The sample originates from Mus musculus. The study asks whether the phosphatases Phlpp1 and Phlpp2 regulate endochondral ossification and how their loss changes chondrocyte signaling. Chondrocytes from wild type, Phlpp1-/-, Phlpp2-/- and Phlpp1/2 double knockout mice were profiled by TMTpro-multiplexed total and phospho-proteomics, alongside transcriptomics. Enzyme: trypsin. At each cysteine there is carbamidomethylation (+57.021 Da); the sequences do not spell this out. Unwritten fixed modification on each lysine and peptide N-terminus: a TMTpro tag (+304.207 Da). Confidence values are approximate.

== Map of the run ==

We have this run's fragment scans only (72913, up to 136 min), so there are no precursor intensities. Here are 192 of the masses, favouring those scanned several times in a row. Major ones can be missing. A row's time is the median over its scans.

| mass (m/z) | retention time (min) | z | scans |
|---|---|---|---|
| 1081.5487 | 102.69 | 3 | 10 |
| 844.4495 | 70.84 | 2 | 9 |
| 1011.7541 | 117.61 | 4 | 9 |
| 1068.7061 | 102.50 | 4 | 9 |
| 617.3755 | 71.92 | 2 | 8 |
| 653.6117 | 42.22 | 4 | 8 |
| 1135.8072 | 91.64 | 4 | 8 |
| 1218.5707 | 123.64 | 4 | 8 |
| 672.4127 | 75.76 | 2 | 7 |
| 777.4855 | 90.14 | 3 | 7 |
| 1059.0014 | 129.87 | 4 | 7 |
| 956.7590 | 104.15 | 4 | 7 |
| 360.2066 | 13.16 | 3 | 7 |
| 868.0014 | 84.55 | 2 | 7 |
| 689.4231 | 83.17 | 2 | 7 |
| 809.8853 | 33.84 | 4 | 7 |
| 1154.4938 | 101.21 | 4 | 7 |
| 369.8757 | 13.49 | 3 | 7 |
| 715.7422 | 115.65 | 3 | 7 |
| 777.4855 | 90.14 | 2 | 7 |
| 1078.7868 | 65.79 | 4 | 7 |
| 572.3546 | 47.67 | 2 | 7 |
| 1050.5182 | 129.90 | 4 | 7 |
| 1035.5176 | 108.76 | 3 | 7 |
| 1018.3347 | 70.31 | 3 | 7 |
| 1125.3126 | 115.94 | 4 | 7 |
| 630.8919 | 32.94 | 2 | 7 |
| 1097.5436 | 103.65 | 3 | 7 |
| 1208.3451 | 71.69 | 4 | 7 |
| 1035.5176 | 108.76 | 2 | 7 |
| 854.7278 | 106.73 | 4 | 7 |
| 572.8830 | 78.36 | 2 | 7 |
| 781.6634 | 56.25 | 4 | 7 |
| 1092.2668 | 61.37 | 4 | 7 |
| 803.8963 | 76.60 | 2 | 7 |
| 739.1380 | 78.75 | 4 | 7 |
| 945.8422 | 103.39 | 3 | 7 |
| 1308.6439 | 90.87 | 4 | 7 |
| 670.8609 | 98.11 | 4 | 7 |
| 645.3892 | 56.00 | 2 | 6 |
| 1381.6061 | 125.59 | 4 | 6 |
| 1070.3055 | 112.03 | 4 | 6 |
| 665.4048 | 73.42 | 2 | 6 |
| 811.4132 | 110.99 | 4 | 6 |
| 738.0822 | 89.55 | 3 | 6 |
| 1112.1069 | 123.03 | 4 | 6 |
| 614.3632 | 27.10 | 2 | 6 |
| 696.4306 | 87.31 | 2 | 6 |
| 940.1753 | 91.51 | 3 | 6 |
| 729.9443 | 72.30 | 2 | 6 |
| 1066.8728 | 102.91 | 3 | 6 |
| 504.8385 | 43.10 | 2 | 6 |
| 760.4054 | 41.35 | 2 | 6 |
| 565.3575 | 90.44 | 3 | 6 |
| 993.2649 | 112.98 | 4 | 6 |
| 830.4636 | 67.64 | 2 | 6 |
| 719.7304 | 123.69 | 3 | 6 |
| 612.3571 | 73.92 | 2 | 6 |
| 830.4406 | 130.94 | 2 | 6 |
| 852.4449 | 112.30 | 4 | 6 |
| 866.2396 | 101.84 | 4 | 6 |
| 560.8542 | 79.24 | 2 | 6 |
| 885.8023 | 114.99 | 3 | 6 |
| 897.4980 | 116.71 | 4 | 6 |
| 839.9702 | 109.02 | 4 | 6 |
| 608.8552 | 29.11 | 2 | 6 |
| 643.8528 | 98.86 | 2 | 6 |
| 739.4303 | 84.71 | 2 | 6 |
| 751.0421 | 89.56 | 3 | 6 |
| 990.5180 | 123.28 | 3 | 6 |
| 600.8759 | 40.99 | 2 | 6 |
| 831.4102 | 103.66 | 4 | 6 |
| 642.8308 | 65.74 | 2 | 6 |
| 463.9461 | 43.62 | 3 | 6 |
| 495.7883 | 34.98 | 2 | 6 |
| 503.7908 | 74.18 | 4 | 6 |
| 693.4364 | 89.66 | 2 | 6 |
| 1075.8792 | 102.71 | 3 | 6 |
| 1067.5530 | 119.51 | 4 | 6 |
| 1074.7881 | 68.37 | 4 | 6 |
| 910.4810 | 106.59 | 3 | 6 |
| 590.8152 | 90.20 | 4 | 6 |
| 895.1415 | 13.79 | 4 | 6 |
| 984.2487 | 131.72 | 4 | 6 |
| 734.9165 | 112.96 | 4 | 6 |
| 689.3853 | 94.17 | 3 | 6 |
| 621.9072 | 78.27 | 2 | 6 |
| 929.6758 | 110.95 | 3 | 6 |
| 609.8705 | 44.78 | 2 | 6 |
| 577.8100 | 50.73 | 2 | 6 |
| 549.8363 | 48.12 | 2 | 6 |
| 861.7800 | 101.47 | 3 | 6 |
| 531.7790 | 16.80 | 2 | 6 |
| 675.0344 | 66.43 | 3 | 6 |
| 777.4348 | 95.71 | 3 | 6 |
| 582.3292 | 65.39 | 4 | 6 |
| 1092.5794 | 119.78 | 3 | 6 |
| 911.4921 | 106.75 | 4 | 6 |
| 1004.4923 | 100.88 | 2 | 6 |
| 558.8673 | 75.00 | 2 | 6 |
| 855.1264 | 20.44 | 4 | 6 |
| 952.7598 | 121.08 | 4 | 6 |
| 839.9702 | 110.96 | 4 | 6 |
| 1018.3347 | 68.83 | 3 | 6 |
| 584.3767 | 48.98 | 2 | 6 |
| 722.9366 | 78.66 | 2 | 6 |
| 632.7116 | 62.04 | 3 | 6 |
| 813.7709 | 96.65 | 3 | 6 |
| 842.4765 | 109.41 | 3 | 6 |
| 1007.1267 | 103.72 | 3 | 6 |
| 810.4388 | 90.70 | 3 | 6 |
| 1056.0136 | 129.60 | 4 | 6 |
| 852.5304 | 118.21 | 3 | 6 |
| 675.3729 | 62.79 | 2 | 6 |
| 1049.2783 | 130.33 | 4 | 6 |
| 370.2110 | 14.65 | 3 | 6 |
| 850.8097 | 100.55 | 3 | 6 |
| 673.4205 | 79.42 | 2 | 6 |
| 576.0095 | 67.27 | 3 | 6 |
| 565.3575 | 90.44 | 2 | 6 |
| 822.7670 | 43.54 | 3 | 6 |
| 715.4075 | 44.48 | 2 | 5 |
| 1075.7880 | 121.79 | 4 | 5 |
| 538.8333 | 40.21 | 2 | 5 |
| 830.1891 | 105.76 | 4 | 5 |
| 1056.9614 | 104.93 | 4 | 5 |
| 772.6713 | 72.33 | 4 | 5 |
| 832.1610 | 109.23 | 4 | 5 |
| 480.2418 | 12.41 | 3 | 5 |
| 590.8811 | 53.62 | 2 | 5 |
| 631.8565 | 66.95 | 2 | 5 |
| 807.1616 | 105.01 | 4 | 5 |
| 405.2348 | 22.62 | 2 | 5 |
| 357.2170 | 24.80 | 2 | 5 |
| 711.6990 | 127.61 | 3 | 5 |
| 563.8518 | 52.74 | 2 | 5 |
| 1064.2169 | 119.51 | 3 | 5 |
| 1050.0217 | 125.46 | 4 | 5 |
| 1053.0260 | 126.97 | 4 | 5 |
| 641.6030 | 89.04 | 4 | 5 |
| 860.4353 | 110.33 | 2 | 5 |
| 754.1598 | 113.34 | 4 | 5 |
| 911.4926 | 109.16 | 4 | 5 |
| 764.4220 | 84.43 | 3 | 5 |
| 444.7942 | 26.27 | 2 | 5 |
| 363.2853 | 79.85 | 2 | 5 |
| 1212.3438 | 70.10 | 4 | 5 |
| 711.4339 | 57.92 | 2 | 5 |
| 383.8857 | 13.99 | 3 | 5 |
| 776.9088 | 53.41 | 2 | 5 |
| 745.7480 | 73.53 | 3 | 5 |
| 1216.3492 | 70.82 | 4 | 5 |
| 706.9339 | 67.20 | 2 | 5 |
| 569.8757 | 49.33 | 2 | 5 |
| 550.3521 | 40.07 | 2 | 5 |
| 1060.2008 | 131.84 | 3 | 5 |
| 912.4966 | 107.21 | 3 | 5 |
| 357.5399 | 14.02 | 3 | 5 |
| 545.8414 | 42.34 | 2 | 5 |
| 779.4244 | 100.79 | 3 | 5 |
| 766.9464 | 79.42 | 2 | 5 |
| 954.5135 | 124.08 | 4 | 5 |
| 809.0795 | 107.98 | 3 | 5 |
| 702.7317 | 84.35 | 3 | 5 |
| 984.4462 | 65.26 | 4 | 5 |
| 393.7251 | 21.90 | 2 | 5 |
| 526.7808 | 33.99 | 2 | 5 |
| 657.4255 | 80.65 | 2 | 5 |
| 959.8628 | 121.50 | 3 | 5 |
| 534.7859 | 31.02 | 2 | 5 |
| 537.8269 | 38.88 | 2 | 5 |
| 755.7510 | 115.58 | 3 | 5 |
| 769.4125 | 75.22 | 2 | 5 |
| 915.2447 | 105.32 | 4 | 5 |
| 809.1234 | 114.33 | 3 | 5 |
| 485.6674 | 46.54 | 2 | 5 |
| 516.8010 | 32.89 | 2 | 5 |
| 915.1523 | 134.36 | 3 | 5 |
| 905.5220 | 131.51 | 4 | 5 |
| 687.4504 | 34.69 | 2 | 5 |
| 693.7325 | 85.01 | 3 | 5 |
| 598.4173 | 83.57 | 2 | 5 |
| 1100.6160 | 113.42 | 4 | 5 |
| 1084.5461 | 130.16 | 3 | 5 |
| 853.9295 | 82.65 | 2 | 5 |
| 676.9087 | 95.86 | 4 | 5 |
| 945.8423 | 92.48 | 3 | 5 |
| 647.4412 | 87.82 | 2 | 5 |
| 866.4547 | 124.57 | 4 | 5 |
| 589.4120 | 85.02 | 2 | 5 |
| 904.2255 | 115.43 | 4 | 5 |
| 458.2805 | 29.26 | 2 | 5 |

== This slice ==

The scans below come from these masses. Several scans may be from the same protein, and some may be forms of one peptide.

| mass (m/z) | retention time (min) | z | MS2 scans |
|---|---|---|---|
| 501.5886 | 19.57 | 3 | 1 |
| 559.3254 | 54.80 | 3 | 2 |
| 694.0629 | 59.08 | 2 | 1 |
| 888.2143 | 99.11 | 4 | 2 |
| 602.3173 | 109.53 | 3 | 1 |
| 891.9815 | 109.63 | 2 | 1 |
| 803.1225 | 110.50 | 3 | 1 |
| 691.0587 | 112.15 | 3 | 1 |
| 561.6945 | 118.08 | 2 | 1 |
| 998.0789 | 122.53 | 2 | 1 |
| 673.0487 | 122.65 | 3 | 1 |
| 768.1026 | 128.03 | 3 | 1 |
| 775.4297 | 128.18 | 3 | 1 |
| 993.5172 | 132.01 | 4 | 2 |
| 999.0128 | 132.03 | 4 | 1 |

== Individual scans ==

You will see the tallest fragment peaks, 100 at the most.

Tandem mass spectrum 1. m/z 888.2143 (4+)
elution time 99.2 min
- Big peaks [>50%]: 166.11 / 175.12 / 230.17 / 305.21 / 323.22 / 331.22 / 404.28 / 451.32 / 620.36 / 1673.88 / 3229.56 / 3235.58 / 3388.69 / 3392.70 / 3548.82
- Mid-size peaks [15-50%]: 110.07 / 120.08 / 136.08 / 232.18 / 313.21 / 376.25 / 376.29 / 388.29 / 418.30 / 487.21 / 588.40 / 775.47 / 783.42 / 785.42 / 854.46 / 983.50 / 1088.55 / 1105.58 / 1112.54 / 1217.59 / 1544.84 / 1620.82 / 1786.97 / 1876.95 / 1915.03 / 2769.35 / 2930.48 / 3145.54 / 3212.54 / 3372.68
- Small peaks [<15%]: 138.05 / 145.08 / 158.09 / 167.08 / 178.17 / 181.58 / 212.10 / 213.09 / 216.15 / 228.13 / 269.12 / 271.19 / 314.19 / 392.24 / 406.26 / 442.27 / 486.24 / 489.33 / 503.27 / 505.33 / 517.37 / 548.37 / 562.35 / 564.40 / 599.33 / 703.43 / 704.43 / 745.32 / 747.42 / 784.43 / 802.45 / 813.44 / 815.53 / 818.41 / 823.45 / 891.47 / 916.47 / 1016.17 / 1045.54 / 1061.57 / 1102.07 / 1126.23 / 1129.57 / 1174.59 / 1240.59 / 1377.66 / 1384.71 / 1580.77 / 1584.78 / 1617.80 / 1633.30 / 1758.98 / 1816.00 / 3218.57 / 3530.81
Identified fragments:
175.12: y1
331.22: y2
166.11: y2(2+)
503.27: y4
802.45: y7
1105.58: y10
818.41: y15(2+)
1876.95: y17
813.44: y19(3+)
2930.48: y23
404.28: b1
505.33: b2
620.36: b3
783.42: b4
854.46: b5
983.50: b6
1112.54: b7
1544.84: b8
1673.88: b9
1786.97: b10
1915.03: b11
1102.07: b14(2+)
158.09: y1-17
313.21: y2-18
314.19: y2-17
486.24: y4-17
599.33: y5-17
784.43: y7-18
785.42: y7-17
916.47: y8-17
1088.55: y10-17
1217.59: y11-17
1617.80: y15-18
376.29: a1
136.08: imm Y
305.21: whole tag
Putative peptide: VTDYAEEKEIQSSNLETAMSVIGDRR, probability 99%
Source protein: Huntingtin-interacting protein K (Hypk, Q9CR41)

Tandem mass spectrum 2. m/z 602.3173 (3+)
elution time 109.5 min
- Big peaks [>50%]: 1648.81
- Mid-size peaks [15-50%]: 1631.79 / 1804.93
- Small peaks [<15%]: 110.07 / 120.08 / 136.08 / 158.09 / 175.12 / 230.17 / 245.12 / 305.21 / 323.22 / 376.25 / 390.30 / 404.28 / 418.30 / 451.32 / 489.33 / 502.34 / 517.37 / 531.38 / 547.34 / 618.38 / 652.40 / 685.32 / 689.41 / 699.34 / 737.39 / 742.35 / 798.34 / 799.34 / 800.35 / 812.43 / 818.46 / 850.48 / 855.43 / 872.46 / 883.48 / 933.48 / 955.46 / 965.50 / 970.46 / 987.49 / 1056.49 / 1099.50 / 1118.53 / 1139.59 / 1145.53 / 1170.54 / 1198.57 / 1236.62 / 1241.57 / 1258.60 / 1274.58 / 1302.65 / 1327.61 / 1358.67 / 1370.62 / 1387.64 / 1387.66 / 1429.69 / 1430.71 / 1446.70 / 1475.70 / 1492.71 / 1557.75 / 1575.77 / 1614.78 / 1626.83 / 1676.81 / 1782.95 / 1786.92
Identified fragments:
175.12: y1
737.39: y6
850.48: y7
987.49: y8
1258.60: y11
1387.64: y12
418.30: b1
547.34: b2
618.38: b3
689.41: b4
818.46: b5
955.46: b6
1139.59: b8
1302.65: b9
1430.71: b10
158.09: y1-17
245.12: y2-17
970.46: y8-17
1099.50: y9-17
1170.54: y10-17
1241.57: y11-17
1370.62: y12-17
685.32: y12-18(2+)
390.30: a1
1804.93: precursor
136.08: imm Y
305.21: whole tag
Putative peptide: LEAAEDIAYQLSR with a sodium ion in place of a proton (+21.982 Da) (unlocalised), probability 90%
Source protein: Prohibitin 1 (Phb1, P67778)

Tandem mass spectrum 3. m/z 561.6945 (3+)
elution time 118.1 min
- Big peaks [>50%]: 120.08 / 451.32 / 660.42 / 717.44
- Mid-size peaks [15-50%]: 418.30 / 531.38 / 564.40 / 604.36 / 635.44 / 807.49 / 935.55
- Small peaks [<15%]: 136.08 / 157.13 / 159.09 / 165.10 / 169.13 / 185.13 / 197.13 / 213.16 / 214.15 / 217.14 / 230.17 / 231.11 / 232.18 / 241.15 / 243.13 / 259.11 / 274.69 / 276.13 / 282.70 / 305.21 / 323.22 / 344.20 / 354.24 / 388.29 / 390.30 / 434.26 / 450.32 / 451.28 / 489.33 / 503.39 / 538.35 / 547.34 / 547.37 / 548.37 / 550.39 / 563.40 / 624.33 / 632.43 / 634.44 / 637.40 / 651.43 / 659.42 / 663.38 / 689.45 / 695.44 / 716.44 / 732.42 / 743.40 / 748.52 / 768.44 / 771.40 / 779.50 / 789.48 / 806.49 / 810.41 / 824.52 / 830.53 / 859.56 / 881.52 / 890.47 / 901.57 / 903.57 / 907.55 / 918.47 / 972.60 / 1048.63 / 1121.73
Identified fragments:
451.32: y1
564.40: y2
282.70: y2(2+)
635.44: y3
748.52: y4
418.30: b1
531.38: b2
660.42: b3
807.49: b4
935.55: b5
1048.63: b6
859.56: y5-17
789.48: b4-18
390.30: a1
503.39: a2
632.43: a3
779.50: a4
907.55: a5
157.13: internal LA-28
185.13: internal LA
243.13: internal LE
276.13: internal FQ
120.08: imm F
305.21: whole tag
Putative peptide: LLEFQLALK, probability 99%
Source protein: Stress-induced-phosphoprotein 1 (Stip1, Q60864)

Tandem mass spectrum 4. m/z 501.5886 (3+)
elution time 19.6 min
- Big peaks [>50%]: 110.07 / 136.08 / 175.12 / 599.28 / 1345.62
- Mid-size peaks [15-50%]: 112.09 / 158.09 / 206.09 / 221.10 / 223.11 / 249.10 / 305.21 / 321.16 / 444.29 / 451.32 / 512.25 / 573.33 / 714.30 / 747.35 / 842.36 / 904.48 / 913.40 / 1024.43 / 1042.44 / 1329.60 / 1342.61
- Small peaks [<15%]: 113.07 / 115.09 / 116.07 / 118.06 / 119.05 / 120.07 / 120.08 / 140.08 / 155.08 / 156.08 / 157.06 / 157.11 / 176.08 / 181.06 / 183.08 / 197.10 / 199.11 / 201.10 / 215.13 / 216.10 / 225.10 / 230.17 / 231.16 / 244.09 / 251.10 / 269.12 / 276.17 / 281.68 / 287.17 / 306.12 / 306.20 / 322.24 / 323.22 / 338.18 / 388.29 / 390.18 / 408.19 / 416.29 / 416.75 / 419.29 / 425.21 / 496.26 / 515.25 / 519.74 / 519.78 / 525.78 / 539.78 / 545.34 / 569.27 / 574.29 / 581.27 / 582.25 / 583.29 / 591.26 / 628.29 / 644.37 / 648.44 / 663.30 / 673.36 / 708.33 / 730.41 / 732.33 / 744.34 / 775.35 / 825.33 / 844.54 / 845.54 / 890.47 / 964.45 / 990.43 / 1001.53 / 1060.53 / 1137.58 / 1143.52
Identified fragments:
175.12: y1
338.18: y2
425.21: y3
512.25: y4
599.28: y5
714.30: y6
842.36: y7
913.40: y8
1042.44: y9
231.16: b1(2+)
904.48: b5
496.26: b6(2+)
539.78: b7(2+)
583.29: b8(2+)
157.11: y1-18
158.09: y1-17
321.16: y2-17
408.19: y3-17
581.27: y5-18
582.25: y5-17
825.33: y7-17
1024.43: y9-18
573.33: b2-17
287.17: b2-17(2+)
644.37: b3-17
1060.53: b7-18
574.29: b8-18(2+)
216.10: internal QD-28
223.11: internal SY-28
244.09: internal QD
251.10: internal SY
112.09: imm R-17
136.08: imm Y
305.21: whole tag
Putative peptide: REAQDSSSYR, probability 99%
Source protein: LIM and SH3 domain protein 1 (Lasp1, Q61792)

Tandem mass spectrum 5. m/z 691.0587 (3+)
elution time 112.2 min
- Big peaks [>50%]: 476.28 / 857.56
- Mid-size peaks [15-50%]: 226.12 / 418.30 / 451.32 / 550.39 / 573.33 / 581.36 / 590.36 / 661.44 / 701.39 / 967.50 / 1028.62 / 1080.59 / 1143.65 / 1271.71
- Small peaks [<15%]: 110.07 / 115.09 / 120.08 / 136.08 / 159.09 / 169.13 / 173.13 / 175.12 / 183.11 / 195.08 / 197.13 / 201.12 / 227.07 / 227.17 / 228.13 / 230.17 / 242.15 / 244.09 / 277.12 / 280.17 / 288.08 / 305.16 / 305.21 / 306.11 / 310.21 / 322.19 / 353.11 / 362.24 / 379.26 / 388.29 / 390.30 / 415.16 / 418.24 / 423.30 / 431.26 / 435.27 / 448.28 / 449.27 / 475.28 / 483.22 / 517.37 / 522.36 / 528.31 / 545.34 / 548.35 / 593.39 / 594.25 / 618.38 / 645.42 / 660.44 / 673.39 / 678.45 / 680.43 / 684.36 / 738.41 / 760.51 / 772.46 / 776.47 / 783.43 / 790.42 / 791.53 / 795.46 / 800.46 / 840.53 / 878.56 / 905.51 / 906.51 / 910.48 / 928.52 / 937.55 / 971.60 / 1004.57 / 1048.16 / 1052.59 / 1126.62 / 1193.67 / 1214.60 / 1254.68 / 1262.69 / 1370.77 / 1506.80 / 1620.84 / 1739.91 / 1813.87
Identified fragments:
175.12: y1
322.19: y2
435.27: y3
548.35: y4
661.44: y5
760.51: y6
857.56: y7
971.60: y8
1028.62: y9
1143.65: y10
1271.71: y11
1370.77: y12
362.24: b1
476.28: b2
573.33: b3
701.39: b4
800.46: b5
928.52: b6
1214.60: b9
305.16: y2-17
418.24: y3-17
840.53: y7-17
1126.62: y10-17
1254.68: y11-17
684.36: b4-17
783.43: b5-17
448.28: a2
545.34: a3
673.39: a4
772.46: a5
169.13: internal PV-28
197.13: internal PV
226.12: internal PQ
227.17: internal IL
228.13: internal QV
244.09: internal QD
310.21: internal PVI
415.16: internal QDGN
423.30: internal PVIL
120.08: imm F
305.21: whole tag
Putative peptide: GNPQVQDGNPVILLFR, probability 99%
Source protein: Aladin (Aaas, P58742)

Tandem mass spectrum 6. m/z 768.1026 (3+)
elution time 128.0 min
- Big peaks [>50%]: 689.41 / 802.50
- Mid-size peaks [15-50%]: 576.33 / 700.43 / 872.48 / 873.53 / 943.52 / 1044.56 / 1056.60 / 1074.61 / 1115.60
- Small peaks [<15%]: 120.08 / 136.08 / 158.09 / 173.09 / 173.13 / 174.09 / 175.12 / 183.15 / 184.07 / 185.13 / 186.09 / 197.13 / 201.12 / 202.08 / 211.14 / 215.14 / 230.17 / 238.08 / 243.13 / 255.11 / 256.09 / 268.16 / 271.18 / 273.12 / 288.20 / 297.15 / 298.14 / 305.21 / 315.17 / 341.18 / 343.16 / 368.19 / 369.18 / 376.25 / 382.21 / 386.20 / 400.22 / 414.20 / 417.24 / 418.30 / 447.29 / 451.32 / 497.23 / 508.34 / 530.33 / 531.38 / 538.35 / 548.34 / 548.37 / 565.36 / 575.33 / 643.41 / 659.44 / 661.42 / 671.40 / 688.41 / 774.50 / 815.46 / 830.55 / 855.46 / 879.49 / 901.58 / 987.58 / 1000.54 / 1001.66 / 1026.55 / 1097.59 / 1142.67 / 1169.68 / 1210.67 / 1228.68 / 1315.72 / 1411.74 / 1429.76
Identified fragments:
175.12: y1
288.20: y2
417.24: y3
530.33: y4
643.41: y5
700.43: y6
815.46: y7
872.48: y8
943.52: y9
1044.56: y10
1115.60: y11
1228.68: y12
1315.72: y13
1429.76: y14
376.25: b1
447.29: b2
576.33: b3
689.41: b4
802.50: b5
873.53: b6
987.58: b7
1074.61: b8
158.09: y1-17
271.18: y2-17
400.22: y3-17
855.46: y8-17
1026.55: y10-18
1097.59: y11-18
1210.67: y12-18
1411.74: y14-18
671.40: b4-18
1056.60: b8-18
1169.68: b9-18
548.34: a3
661.42: a4
774.50: a5
173.09: internal AT
173.13: internal SL-28
174.09: internal NS-28
184.07: internal NS-18
185.13: internal IA
186.09: internal AN
201.12: internal SL
202.08: internal NS
215.14: internal EL-28
243.13: internal EL
255.11: internal ANS-18
273.12: internal ANS
297.15: internal NSL-18
315.17: internal NSL
343.16: internal GDGL
386.20: internal IANS
305.21: whole tag
Putative peptide: AAELIANSLATAGDGLIELR, probability 99%
Source protein: Prohibitin 1 (Phb1, P67778)

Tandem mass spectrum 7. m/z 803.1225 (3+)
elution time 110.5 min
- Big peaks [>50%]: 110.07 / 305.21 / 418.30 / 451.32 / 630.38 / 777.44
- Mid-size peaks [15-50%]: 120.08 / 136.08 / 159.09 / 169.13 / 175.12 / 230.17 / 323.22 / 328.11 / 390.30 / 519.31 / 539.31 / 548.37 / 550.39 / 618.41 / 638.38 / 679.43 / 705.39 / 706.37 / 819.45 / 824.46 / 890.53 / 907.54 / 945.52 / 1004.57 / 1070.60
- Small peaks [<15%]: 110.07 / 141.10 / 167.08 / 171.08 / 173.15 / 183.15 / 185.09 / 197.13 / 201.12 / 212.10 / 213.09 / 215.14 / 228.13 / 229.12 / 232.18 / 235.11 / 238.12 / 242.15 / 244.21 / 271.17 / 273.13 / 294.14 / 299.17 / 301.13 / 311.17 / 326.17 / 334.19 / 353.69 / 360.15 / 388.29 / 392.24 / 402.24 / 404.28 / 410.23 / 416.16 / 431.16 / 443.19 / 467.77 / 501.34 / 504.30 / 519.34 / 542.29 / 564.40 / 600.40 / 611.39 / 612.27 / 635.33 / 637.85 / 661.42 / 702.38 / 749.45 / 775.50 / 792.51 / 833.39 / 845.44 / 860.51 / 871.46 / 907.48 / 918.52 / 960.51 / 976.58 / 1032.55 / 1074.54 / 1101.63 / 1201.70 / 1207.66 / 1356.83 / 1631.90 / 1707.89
Identified fragments:
451.32: y1
550.39: y2
679.43: y3
792.51: y4
907.54: y5
1070.60: y6
1207.66: y7
418.30: b1
630.38: b3
777.44: b4
890.53: b5
1004.57: b6
1101.63: b7
661.42: y3-18
390.30: a1
749.45: a4
976.58: a6
169.13: internal PV-28
185.09: internal PD-28
197.13: internal PV
201.12: internal DL-28
212.10: internal NP
213.09: internal PD
228.13: internal IN
229.12: internal DL
273.13: internal HY-28
301.13: internal HY
311.17: internal NPV
334.19: internal PVH
360.15: internal PDF
416.16: internal HYD
612.27: internal PVHYD
110.07: imm H
120.08: imm F
136.08: imm Y
305.21: whole tag
Putative peptide: LPDFINPVHYDLEVK, probability 99%
Source protein: Glutamyl aminopeptidase (Enpep, P16406)

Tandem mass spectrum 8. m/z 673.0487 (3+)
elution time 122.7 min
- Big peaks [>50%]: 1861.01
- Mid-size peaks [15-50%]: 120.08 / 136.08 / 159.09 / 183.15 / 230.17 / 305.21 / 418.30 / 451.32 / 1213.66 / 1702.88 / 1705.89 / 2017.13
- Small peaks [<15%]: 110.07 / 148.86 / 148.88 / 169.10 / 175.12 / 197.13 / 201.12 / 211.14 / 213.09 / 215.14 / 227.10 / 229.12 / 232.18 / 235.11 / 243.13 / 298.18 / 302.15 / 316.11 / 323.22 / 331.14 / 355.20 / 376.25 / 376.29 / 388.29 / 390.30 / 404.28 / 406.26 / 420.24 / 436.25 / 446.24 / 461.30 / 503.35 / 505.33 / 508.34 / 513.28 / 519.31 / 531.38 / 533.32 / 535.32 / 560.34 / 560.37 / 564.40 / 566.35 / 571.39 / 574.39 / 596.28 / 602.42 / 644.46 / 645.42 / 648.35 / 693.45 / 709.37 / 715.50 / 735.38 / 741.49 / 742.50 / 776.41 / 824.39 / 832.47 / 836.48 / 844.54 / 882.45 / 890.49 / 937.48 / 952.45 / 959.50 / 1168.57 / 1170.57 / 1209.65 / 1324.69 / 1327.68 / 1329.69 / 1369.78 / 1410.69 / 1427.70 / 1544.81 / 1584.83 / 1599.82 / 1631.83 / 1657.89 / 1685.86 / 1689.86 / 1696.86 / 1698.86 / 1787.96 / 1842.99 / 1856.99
Identified fragments:
451.32: y1
693.45: y3
959.50: y5
1369.78: y9
418.30: b1
533.32: b2
648.35: b3
832.47: b5
1324.69: b9
390.30: a1
505.33: a2
2017.13: precursor
305.21: whole tag
Putative peptide: LDDLALLEDLEK with a sodium ion in place of a proton (+21.982 Da); the site is not settled, probability 40%; alternatively anything else, probability 60%
Source protein: Serine/threonine-protein kinase PRP4 homolog (Prp4k, Q61136), if the peptide is right

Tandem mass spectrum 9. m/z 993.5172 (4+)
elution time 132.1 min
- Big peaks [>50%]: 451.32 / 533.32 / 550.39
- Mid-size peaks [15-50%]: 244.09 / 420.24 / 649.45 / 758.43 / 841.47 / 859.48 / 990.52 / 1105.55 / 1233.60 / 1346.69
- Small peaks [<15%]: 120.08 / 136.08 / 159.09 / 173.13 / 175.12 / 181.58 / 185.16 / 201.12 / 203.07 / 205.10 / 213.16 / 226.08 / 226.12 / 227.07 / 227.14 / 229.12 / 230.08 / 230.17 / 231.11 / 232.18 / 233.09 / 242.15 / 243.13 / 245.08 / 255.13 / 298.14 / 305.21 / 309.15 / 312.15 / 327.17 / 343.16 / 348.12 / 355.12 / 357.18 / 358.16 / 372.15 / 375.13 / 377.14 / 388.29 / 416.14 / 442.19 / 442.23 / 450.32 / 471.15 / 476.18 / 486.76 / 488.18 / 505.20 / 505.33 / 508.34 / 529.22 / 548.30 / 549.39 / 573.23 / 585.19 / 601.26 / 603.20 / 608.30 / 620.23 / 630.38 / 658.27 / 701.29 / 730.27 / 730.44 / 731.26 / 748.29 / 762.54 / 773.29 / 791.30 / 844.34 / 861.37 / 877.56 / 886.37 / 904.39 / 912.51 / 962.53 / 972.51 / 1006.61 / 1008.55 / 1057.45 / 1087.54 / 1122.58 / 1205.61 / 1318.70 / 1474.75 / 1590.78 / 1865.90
Identified fragments:
451.32: y1
550.39: y2
649.45: y3
762.54: y4
877.56: y5
1006.61: y6
420.24: b1
533.32: b2
630.38: b3
758.43: b4
859.48: b5
990.52: b6
1105.55: b7
1233.60: b8
1346.69: b9
1474.75: b10
841.47: b5-18
972.51: b6-18
1087.54: b7-18
505.33: a2
730.44: a4
962.53: a6
1205.61: a8
1318.70: a9
173.13: internal IS-28
185.16: internal LV-28
201.12: internal IS
203.07: internal SD
205.10: internal TM-28
213.16: internal LV
226.12: internal PQ
227.07: internal ED-18
229.12: internal DL
230.08: internal ND
233.09: internal TM
242.15: internal QI
243.13: internal LE
244.09: internal DQ
245.08: internal ED
309.15: internal PQT-18
327.17: internal PQT
343.16: internal NDL
348.12: internal TMD
357.18: internal DQI
358.16: internal LED
372.15: internal QDQ
375.13: internal MDQ
377.14: internal FND
442.23: internal NDLV
476.18: internal QTMD
505.20: internal DQFN
573.23: internal PQTMD
701.29: internal PQTMDQ
120.08: imm F
305.21: whole tag
Putative peptide: DLPQTMDQIQDQFNDLVISDGSSLEDLVVK, probability 99%
Source protein: Polyadenylate-binding protein-interacting protein 2 (Paip2, Q9D6V8)

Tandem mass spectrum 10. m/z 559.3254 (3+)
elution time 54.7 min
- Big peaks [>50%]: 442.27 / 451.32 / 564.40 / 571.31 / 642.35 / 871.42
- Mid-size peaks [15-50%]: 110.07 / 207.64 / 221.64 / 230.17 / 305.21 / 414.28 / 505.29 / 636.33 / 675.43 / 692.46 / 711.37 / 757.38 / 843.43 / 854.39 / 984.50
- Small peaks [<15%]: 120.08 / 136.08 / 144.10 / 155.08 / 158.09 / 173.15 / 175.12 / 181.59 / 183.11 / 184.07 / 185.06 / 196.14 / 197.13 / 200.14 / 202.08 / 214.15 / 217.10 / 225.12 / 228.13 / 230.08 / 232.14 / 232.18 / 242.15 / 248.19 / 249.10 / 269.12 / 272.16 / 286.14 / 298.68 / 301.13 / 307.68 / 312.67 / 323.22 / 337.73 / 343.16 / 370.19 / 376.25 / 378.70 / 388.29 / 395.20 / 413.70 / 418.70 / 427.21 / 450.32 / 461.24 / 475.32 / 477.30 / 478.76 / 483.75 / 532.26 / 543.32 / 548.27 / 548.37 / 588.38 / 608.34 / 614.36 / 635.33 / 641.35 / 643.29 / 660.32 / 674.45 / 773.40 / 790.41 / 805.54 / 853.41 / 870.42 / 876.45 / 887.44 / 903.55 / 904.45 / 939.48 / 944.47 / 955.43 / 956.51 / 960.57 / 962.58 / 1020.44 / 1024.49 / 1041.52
Identified fragments:
451.32: y1
564.40: y2
692.46: y3
805.54: y4
442.27: b1
221.64: b1(2+)
571.31: b2
642.35: b3
757.38: b4
871.42: b5
984.50: b6
674.45: y3-18
675.43: y3-17
312.67: b3-18(2+)
370.19: b4-18(2+)
853.41: b5-18
854.39: b5-17
427.21: b5-18(2+)
483.75: b6-18(2+)
548.27: b7-17(2+)
414.28: a1
543.32: a2
614.36: a3
843.43: a5
956.51: a6
200.14: internal NL-28
202.08: internal N(deam)N-28
214.15: internal LQ-28
228.13: internal NL
230.08: internal N(deam)N
242.15: internal LQ
343.16: internal N(deam)NL
110.07: imm H
305.21: whole tag
Putative peptide: HEAN(deam)NLQLK, probability 55%; alternatively HEANN(deam)LQLK, probability 45%
The doubt is over which residue is modified.
Source protein: Stress-induced-phosphoprotein 1 (Stip1, Q60864)

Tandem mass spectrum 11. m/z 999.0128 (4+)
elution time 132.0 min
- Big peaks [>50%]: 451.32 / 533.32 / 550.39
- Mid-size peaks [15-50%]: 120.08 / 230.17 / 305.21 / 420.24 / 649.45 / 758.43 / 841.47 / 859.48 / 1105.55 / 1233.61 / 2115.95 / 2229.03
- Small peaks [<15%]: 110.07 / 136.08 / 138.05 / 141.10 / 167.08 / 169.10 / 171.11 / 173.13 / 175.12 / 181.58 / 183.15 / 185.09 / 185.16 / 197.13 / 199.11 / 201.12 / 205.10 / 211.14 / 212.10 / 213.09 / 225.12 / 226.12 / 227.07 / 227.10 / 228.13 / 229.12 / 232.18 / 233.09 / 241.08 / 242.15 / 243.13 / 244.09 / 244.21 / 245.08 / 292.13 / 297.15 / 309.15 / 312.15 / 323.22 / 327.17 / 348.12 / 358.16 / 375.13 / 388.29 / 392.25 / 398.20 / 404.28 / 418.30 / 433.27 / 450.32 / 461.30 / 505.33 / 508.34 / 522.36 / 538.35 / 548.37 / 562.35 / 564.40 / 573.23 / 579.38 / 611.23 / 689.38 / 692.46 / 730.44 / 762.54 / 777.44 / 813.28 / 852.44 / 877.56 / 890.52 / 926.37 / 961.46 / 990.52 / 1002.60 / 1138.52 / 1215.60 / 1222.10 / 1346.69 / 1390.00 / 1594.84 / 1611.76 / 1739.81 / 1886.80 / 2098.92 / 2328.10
Against scan 9, this peptide measures about 21.98 Da heavier. Recurring here: scan 9's b7, b8, b9, y1, y2, y3, y4 and y5.
Identified fragments:
451.32: y1
550.39: y2
649.45: y3
762.54: y4
877.56: y5
420.24: b1
533.32: b2
758.43: b4
859.48: b5
990.52: b6
1105.55: b7
1233.61: b8
1346.69: b9
1611.76: b11
1739.81: b12
2115.95: b15
2229.03: b16
2328.10: b17
841.47: b5-18
1215.60: b8-18
2098.92: b15-17
392.25: a1
505.33: a2
730.44: a4
173.13: internal IS-28
183.15: internal LP-28
201.12: internal IS
205.10: internal TM-28
211.14: internal LP
225.12: internal LE-18
226.12: internal PQ
227.07: internal ED-18
229.12: internal DL
233.09: internal TM
242.15: internal QI
243.13: internal LE
244.09: internal DQ
245.08: internal ED
309.15: internal PQT-18
327.17: internal PQT
348.12: internal TMD
358.16: internal LED
375.13: internal MDQ
573.23: internal PQTMD
120.08: imm F
305.21: whole tag
Putative peptide: DLPQTMDQIQDQFNDLVISDGSSLEDLVVK with a sodium ion in place of a proton (+21.982 Da); the site is not settled, probability 90%
Source protein: Polyadenylate-binding protein-interacting protein 2 (Paip2, Q9D6V8)

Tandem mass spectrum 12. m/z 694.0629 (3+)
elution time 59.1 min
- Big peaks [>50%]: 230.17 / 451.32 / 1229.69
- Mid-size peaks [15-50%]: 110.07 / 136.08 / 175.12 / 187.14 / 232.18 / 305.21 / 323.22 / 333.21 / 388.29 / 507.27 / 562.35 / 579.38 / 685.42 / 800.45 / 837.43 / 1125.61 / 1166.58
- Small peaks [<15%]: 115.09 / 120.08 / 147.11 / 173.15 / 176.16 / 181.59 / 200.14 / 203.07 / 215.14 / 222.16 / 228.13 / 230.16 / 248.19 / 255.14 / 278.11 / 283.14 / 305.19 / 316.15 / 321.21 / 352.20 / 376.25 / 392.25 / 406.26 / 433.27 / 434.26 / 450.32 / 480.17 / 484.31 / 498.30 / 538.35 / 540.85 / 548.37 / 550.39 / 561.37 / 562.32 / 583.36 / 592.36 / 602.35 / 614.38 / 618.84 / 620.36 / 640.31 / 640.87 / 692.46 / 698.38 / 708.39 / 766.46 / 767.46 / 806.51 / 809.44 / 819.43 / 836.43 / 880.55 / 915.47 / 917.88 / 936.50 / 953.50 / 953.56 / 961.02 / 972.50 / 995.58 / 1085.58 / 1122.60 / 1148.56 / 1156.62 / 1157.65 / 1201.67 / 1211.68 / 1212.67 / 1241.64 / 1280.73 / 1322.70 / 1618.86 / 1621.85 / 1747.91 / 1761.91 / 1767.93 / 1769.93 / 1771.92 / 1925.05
Identified fragments:
451.32: y1
614.38: y2
685.42: y3
800.45: y4
915.47: y5
972.50: y6
1085.58: y7
434.26: b1
498.30: b3(2+)
583.36: b5(2+)
1280.73: b6
640.87: b6(2+)
698.38: b7(2+)
406.26: a1
136.08: imm Y
305.21: whole tag
Putative peptide: EKELGN(deam)DAYK, probability 99%
Source protein: Stress-induced-phosphoprotein 1 (Stip1, Q60864)

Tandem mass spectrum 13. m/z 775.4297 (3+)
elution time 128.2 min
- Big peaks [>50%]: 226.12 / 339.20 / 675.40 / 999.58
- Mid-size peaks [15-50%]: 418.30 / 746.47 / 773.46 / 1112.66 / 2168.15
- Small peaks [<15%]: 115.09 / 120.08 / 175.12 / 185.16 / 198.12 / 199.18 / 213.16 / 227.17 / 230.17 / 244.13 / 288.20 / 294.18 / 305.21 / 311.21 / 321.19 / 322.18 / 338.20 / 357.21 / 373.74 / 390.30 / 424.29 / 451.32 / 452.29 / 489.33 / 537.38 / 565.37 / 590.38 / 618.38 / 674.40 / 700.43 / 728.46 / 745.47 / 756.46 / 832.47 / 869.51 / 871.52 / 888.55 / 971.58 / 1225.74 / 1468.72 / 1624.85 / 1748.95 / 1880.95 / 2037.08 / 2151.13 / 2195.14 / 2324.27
Identified fragments: -
Putative peptide: unknown

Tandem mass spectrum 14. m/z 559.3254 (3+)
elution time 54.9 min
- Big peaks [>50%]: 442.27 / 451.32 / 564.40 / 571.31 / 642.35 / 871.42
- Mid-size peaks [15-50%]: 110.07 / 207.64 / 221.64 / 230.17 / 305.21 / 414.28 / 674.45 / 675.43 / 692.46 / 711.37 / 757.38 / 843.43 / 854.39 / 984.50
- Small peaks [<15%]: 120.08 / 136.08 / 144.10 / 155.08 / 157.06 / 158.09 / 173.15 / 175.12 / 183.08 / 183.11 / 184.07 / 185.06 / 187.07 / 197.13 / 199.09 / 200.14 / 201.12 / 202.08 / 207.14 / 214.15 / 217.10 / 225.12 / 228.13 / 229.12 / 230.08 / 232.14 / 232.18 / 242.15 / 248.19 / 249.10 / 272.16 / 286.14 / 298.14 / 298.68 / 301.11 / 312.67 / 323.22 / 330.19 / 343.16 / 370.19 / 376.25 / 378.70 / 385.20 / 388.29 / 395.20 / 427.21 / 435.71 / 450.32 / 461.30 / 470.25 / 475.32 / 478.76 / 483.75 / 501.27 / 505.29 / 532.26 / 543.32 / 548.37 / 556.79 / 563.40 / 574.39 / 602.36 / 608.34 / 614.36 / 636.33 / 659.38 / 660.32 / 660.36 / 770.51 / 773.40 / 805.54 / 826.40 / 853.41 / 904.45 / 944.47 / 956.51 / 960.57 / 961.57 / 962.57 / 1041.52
Identified fragments:
451.32: y1
564.40: y2
692.46: y3
805.54: y4
442.27: b1
221.64: b1(2+)
571.31: b2
642.35: b3
757.38: b4
871.42: b5
984.50: b6
556.79: b7(2+)
674.45: y3-18
675.43: y3-17
312.67: b3-18(2+)
370.19: b4-18(2+)
853.41: b5-18
854.39: b5-17
427.21: b5-18(2+)
483.75: b6-18(2+)
414.28: a1
543.32: a2
614.36: a3
843.43: a5
956.51: a6
187.07: internal AN(deam)
200.14: internal NL-28
202.08: internal N(deam)N-28
214.15: internal LQ-28
228.13: internal NL
230.08: internal N(deam)N
242.15: internal LQ
301.11: internal AN(deam)N
343.16: internal N(deam)NL
110.07: imm H
305.21: whole tag
Putative peptide: HEAN(deam)NLQLK, probability 70%; alternatively HEANN(deam)LQLK, probability 30%
The doubt is over which residue is modified.
Source protein: Stress-induced-phosphoprotein 1 (Stip1, Q60864)

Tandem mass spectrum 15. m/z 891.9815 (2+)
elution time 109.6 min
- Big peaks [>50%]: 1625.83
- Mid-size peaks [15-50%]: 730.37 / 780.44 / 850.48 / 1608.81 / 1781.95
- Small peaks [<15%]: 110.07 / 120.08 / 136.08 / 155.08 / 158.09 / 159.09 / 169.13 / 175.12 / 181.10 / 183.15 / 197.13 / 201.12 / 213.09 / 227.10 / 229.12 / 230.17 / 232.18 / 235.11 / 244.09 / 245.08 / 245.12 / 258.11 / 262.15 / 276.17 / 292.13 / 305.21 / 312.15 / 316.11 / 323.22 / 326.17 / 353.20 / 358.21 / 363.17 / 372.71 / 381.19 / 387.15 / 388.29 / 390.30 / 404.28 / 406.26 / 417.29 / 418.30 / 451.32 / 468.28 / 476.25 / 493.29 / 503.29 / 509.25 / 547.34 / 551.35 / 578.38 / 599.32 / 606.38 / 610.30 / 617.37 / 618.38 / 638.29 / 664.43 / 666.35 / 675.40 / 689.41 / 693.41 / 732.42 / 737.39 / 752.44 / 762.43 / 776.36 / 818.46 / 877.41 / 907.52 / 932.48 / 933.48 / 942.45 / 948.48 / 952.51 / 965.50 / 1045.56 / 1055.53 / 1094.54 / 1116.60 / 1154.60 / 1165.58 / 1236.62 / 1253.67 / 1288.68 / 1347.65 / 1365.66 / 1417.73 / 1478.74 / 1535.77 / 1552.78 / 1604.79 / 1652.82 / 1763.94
Against scan 2, this peptide measures about 21.98 Da lighter. The peaks in common include scan 2's b1, b2, b3, b4, b5, y1, y6 and y7. Moved by the same mass: scan 2's b6 to 933.48, y8 to 965.50, y11 to 1236.62, y12 to 1365.66.
Identified fragments:
175.12: y1
262.15: y2
503.29: y4
666.35: y5
737.39: y6
850.48: y7
965.50: y8
1094.54: y9
1165.58: y10
1236.62: y11
1365.66: y12
418.30: b1
547.34: b2
618.38: b3
689.41: b4
818.46: b5
933.48: b6
158.09: y1-17
245.12: y2-17
358.21: y3-17
948.48: y8-17
610.30: y11-17(2+)
1347.65: y12-18
390.30: a1
316.11: internal AED
363.17: internal AYQ
387.15: internal AAED
476.25: internal IAYQ
136.08: imm Y
305.21: whole tag
Putative peptide: LEAAEDIAYQLSR, probability 99%
Source protein: Prohibitin 1 (Phb1, P67778)

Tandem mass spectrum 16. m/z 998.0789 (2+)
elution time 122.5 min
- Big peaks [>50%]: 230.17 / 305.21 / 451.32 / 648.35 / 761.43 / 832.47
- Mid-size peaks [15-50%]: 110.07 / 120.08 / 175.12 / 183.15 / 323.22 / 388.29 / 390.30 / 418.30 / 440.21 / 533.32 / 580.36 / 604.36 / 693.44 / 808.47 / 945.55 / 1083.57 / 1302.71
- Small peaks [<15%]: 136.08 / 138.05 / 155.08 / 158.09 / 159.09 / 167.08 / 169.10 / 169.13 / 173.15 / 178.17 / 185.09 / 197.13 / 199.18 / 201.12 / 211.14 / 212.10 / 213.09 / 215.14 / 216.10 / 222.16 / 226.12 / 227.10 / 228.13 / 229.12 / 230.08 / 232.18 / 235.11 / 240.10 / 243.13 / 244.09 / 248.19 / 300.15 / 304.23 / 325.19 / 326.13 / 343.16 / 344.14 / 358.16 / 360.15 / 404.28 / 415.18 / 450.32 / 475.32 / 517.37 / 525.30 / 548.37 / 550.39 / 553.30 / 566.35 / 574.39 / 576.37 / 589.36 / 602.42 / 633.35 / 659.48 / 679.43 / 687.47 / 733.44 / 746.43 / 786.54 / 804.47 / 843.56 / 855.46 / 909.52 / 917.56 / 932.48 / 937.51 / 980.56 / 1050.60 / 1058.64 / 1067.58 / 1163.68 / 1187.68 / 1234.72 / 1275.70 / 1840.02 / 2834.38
Identified fragments:
451.32: y1
580.36: y2
693.44: y3
808.47: y4
937.51: y5
1050.60: y6
1163.68: y7
1234.72: y8
418.30: b1
533.32: b2
648.35: b3
761.43: b4
832.47: b5
945.55: b6
1058.64: b7
1187.68: b8
1302.71: b9
390.30: a1
733.44: a4
804.47: a5
917.56: a6
201.12: internal DL-28
215.14: internal LE-28
229.12: internal DL
243.13: internal LE
300.15: internal DLA
344.14: internal DDL
358.16: internal LED
415.18: internal DDLA
305.21: whole tag
Putative peptide: LDDLALLEDLEK, probability 99%
Source protein: Serine/threonine-protein kinase PRP4 homolog (Prp4k, Q61136)

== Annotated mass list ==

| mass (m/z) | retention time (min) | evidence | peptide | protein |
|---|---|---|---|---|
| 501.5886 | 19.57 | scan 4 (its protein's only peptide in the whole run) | REAQDSSSYR | Lasp1 (rests on one peptide) |
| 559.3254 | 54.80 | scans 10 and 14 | HEAN(deam)NLQLK (site uncertain) | Stip1 |
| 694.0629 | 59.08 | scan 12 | EKELGN(deam)DAYK | Stip1 |
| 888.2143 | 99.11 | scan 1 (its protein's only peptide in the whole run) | VTDYAEEKEIQSSNLETAMSVIGDRR | Hypk (rests on one peptide) |
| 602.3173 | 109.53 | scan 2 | LEAAEDIAYQLSR + a sodium ion in place of a proton (+21.982 Da) (site open) | Phb1 |
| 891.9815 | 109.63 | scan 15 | LEAAEDIAYQLSR | Phb1 |
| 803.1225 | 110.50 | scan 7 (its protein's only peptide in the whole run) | LPDFINPVHYDLEVK | Enpep (rests on one peptide) |
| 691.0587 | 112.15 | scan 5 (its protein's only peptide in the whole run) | GNPQVQDGNPVILLFR | Aaas (rests on one peptide) |
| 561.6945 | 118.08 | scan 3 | LLEFQLALK | Stip1 |
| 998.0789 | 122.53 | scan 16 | LDDLALLEDLEK | Prp4k |
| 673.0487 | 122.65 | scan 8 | LDDLALLEDLEK and a sodium ion in place of a proton (+21.982 Da), position not fixed by the fragments (only a guess) | Prp4k, if the peptide is right |
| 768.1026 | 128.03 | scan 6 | AAELIANSLATAGDGLIELR | Phb1 |
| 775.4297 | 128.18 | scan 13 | no label | - |
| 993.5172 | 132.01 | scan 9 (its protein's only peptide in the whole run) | DLPQTMDQIQDQFNDLVISDGSSLEDLVVK | Paip2 (rests on one peptide) |
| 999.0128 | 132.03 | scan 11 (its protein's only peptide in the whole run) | DLPQTMDQIQDQFNDLVISDGSSLEDLVVK, carrying a sodium ion in place of a proton (+21.982 Da) at an undetermined site | Paip2 (rests on one peptide) |

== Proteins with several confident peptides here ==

- Scans 2, 6 and 15: 2 peptides of Prohibitin 1 (Phb1, P67778). These scans cover residues 220-239 and 241-253 of its 272 residues.
- Scans 3, 10, 12 and 14: 3 peptides of Stress-induced-phosphoprotein 1 (Stip1, Q60864). These scans cover residues 101-109, 228-237 and 407-415 of its 543 residues.